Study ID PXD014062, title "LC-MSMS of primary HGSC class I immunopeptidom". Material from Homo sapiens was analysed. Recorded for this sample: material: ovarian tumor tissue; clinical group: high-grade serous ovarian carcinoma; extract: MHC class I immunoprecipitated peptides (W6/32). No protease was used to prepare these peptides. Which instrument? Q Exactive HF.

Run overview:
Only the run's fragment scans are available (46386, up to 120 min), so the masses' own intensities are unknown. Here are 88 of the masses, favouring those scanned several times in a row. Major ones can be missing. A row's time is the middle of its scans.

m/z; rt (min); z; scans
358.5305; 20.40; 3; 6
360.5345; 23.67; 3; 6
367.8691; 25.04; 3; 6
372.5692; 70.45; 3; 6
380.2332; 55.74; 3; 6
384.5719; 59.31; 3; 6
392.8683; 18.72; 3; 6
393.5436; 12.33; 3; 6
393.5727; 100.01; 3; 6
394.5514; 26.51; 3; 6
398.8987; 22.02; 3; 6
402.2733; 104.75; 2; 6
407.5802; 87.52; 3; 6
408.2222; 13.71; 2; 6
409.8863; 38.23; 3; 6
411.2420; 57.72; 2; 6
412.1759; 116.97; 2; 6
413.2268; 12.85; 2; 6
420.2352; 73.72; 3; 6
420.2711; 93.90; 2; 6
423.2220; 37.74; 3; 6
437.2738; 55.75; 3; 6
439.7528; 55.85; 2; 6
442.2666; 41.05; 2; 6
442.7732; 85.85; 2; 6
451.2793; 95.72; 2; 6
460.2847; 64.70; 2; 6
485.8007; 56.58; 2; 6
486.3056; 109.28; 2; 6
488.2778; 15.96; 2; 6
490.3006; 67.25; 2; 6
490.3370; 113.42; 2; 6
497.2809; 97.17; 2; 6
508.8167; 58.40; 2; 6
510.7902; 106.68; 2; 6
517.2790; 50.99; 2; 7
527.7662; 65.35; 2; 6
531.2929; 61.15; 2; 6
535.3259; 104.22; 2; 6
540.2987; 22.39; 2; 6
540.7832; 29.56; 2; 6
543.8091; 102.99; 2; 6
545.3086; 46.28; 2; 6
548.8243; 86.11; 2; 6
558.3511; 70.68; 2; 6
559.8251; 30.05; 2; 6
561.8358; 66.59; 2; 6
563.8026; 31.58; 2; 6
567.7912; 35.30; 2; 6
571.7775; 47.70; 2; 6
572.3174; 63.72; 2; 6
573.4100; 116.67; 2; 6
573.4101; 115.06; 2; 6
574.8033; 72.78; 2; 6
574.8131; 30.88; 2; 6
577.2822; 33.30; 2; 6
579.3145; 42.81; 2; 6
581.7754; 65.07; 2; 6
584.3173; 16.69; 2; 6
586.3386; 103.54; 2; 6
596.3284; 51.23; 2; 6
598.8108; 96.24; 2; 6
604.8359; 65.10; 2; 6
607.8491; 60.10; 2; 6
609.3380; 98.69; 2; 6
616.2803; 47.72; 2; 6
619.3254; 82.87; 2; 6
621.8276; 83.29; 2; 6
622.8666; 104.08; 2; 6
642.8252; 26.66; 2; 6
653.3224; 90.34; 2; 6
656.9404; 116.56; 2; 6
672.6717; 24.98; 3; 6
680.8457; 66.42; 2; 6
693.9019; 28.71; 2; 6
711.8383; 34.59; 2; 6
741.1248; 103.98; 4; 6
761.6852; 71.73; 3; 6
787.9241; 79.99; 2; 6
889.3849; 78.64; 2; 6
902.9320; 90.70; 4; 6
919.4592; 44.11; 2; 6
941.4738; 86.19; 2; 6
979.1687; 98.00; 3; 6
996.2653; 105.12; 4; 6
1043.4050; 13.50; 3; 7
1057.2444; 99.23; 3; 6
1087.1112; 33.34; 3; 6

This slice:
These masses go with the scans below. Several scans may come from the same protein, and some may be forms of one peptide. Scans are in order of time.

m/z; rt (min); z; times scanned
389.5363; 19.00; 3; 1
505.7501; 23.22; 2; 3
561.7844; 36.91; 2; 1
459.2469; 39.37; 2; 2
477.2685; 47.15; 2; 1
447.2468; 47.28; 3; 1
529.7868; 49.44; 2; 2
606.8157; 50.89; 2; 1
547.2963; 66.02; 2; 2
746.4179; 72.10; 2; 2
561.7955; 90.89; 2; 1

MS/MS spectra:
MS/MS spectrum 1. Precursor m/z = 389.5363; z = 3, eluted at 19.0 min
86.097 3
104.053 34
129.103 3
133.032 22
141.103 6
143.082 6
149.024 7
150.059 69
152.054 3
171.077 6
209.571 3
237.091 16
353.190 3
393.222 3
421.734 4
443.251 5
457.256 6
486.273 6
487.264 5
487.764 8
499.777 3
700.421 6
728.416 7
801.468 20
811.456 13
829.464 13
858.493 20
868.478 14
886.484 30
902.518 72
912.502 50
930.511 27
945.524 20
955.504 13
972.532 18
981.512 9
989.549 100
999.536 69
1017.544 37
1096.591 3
Sequence: RQIRSSTTSM - 90%
Assignments: 150.059 -> y1, 237.091 -> y2, 728.416 -> b6, 829.464 -> b7, 930.511 -> b8, 1017.544 -> b9, 811.456 -> b7-H2O, 912.502 -> b8-H2O, 999.536 -> b9-H2O, 700.421 -> a6, 801.468 -> a7, 902.518 -> a8, 989.549 -> a9, 86.097 -> L/I immonium, 104.053 -> M immonium

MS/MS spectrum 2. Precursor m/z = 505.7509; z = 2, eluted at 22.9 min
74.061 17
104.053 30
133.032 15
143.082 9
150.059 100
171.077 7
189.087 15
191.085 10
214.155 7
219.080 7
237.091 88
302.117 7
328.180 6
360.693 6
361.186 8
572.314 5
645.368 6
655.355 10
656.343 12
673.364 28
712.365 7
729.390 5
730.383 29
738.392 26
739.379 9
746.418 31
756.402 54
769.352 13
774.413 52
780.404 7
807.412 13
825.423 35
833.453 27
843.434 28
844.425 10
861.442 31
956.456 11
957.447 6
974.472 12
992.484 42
Sequence: STQRVTTSM - 60% or QIRSSTTSM - 30%
The evidence is split between these peptides.
Assignments (best match): 150.059 -> y1, 237.091 -> y2, 189.087 -> b2, 572.314 -> b5, 673.364 -> b6, 774.413 -> b7, 861.442 -> b8, 219.080 -> y2-H2O, 171.077 -> b2-H2O, 655.355 -> b6-H2O, 656.343 -> b6-NH3, 328.180 -> b6-H2O++, 756.402 -> b7-H2O, 843.434 -> b8-H2O, 844.425 -> b8-NH3, 645.368 -> a6, 746.418 -> a7, 833.453 -> a8, 74.061 -> T immonium, 104.053 -> M immonium

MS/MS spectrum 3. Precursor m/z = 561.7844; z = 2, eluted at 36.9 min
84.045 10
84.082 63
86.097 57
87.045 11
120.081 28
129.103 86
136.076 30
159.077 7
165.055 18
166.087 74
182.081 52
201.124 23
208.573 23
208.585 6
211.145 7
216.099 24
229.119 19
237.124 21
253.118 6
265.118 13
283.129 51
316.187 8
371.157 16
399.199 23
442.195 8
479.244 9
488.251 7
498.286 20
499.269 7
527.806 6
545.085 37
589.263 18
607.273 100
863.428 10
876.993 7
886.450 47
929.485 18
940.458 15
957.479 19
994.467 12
Sequence: KMKQPGTDAF - 99%
Assignments: 166.087 -> y1, 237.124 -> y2, 607.273 -> y6, 863.428 -> y8, 994.467 -> y9, 886.450 -> b8, 957.479 -> b9, 479.244 -> b9++, 589.263 -> y6-H2O, 498.286 -> b4-H2O, 499.269 -> b4-NH3, 940.458 -> b9-NH3, 929.485 -> a9, 371.157 -> int PGTD, 442.195 -> int PGTDA, 84.045 -> Q-NH3 immonium, 84.082 -> K-NH3 immonium, 120.081 -> F immonium

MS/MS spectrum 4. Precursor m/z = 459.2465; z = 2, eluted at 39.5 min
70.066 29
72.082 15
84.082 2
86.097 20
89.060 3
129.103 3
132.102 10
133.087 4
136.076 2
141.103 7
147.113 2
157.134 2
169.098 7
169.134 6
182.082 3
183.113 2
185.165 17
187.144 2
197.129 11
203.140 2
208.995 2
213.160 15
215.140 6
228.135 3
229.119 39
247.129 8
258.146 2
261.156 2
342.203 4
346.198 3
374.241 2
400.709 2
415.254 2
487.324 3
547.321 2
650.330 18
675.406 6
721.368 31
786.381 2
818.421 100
Sequence: VPACARSTL - 99%
Assignments: 132.102 -> y1, 547.321 -> y5, 650.330 -> y6, 721.368 -> y7, 818.421 -> y8, 197.129 -> b2, 215.140 -> y2-H2O, 400.709 -> y8-H2O++, 169.134 -> a2, 141.103 -> int PA-CO, 169.098 -> int PA, 70.066 -> P immonium, 72.082 -> V immonium, 86.097 -> L/I immonium

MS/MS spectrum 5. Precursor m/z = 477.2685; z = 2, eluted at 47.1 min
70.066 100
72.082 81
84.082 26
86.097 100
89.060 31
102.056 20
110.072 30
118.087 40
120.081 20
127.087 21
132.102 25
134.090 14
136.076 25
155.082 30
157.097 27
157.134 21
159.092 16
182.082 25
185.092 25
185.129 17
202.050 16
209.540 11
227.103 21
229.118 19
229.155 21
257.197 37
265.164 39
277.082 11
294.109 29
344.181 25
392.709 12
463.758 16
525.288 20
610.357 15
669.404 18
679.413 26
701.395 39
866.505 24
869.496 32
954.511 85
Sequence: SPSKPLPEV - 95%
Assignments: 118.087 -> y1, 344.181 -> y3, 866.505 -> y8, 185.092 -> b2, 610.357 -> b6, 229.118 -> y2-H2O, 157.097 -> a2, 70.066 -> P immonium, 72.082 -> V immonium, 84.082 -> K-NH3 immonium, 86.097 -> L/I immonium, 102.056 -> E immonium

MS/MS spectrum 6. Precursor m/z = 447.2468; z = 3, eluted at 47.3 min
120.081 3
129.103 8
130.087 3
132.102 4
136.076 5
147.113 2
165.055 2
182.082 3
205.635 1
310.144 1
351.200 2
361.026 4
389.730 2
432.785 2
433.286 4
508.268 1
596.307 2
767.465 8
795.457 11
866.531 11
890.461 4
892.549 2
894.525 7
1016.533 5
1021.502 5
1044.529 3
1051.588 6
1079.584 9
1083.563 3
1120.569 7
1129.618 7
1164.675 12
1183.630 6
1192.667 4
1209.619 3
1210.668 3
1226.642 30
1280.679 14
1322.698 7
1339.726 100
Sequence: RPRPEDRMVAL - 90%
Assignments: 132.102 -> y1, 1183.630 -> y10, 205.635 -> b3++, 890.461 -> b7-NH3, 1021.502 -> b8-NH3, 1120.569 -> b9-NH3, 596.307 -> b10-NH3++, 1339.726 -> parent

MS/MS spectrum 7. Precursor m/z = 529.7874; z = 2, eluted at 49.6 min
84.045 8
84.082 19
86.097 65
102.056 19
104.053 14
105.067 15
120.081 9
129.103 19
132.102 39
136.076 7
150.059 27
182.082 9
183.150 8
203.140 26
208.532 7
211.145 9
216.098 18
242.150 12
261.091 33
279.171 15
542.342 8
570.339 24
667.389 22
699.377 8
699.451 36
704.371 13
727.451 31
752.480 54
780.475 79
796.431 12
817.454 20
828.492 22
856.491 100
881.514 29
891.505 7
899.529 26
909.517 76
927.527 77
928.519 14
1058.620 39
Sequence: KARDVPLEM - 99%
Assignments: 150.059 -> y1, 570.339 -> b5, 667.389 -> b6, 780.475 -> b7, 909.517 -> b8, 261.091 -> y2-H2O, 891.505 -> b8-H2O, 542.342 -> a5, 752.480 -> a7, 84.045 -> E-H2O immonium, 84.082 -> K-NH3 immonium, 86.097 -> L/I immonium, 102.056 -> E immonium, 104.053 -> M immonium

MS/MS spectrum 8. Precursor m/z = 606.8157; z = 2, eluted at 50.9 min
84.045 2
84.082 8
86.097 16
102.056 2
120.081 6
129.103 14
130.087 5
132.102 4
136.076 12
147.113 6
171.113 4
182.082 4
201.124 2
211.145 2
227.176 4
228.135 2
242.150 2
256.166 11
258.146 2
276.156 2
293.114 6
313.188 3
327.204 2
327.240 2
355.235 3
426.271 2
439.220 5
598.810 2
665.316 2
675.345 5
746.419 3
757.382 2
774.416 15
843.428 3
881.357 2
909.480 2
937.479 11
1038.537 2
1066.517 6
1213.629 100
Sequence: RIEEFVYEK - 80% or RVEEFLYEK - 10%
The evidence is split between these peptides.
Assignments (best match): 147.113 -> y1, 276.156 -> y2, 439.220 -> y3, 675.345 -> b5, 774.416 -> b6, 937.479 -> b7, 1066.517 -> b8, 129.103 -> y1-H2O, 130.087 -> y1-NH3, 258.146 -> y2-H2O, 746.419 -> a6, 909.480 -> a7, 84.045 -> E-H2O immonium, 84.082 -> K-NH3 immonium, 86.097 -> L/I immonium, 102.056 -> E immonium, 120.081 -> F immonium, 136.076 -> Y immonium

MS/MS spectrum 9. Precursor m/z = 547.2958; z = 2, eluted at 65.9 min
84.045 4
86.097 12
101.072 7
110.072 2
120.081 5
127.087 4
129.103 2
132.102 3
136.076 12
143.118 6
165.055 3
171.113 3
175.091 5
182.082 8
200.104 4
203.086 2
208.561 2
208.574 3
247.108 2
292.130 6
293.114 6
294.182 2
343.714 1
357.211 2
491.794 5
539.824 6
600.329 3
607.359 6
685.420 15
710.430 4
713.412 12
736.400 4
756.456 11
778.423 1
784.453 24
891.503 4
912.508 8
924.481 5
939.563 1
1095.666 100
Sequence: AMLRQLAQY - 99%
Assignments: 182.082 -> y1, 778.423 -> y6, 891.503 -> y7, 203.086 -> b2, 600.329 -> b5, 713.412 -> b6, 357.211 -> b6++, 784.453 -> b7, 912.508 -> b8, 292.130 -> y2-H2O, 293.114 -> y2-NH3, 175.091 -> a2, 685.420 -> a6, 756.456 -> a7, 84.045 -> Q-NH3 immonium, 86.097 -> L/I immonium, 101.072 -> Q immonium, 136.076 -> Y immonium

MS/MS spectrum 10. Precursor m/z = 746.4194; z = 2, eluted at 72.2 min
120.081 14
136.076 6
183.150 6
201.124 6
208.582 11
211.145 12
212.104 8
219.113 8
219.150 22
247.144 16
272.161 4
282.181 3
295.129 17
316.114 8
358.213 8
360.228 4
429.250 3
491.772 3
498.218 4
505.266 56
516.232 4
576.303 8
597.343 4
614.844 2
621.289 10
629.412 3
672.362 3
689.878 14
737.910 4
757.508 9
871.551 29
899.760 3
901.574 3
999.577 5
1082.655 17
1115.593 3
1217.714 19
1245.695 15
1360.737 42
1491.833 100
Sequence: FVILRKNPNYDL - 99%
Assignments: 621.289 -> y5, 247.144 -> b2, 360.228 -> b3, 629.412 -> b5, 757.508 -> b6, 871.551 -> b7, 1082.655 -> b9, 1360.737 -> b11, 1115.593 -> y9-NH3, 614.844 -> b10-NH3++, 672.362 -> b11-NH3++, 219.150 -> a2, 737.910 -> parent-NH3++, 1491.833 -> parent, 120.081 -> F immonium, 136.076 -> Y immonium

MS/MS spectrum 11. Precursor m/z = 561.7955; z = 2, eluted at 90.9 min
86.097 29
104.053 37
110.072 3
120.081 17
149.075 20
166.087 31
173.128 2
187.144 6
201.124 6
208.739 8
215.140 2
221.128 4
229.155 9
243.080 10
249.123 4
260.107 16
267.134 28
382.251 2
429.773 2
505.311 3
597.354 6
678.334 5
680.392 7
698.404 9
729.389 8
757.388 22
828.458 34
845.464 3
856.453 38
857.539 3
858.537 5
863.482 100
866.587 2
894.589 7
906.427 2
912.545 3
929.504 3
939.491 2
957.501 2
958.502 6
Sequence: MQPRMLVTF - 99%
Assignments: 166.087 -> y1, 267.134 -> y2, 863.482 -> y7, 260.107 -> b2, 757.388 -> b6, 856.453 -> b7, 957.501 -> b8, 249.123 -> y2-H2O, 845.464 -> y7-H2O, 243.080 -> b2-NH3, 939.491 -> b8-H2O, 729.389 -> a6, 828.458 -> a7, 929.504 -> a8, 173.128 -> int VT-CO, 201.124 -> int VT, 597.354 -> int PRMLV, 698.404 -> int PRMLVT, 86.097 -> L/I immonium, 104.053 -> M immonium, 120.081 -> F immonium

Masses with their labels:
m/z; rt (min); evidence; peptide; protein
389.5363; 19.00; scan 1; RQIRSSTTSM; PSMD2
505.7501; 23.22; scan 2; STQRVTTSM (uncertain); -
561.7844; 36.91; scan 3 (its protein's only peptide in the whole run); KMKQPGTDAF; ZMYND8 (rests on one peptide)
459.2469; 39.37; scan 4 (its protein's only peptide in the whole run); VPACARSTL; CD14 (rests on one peptide)
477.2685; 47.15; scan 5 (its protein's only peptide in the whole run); SPSKPLPEV; SSB (rests on one peptide)
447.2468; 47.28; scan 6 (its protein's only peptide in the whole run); RPRPEDRMVAL; NSUN7 (rests on one peptide)
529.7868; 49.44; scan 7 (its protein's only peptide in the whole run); KARDVPLEM; BARX2 (rests on one peptide)
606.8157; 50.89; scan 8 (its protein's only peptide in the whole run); RIEEFVYEK (uncertain); SH3GLB1, if the peptide is right (rests on one peptide)
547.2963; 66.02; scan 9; AMLRQLAQY; PSMD2
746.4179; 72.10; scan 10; FVILRKNPNYDL; PSMD2
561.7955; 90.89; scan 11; MQPRMLVTF; PSMD2

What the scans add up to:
- Scans 1, 9, 10 and 11: 4 peptides of 26S proteasome non-ATPase regulatory subunit 2 (PSMD2, Q13200). These scans cover residues 80-89, 743-751, 825-833 and 897-908 of its 908 residues.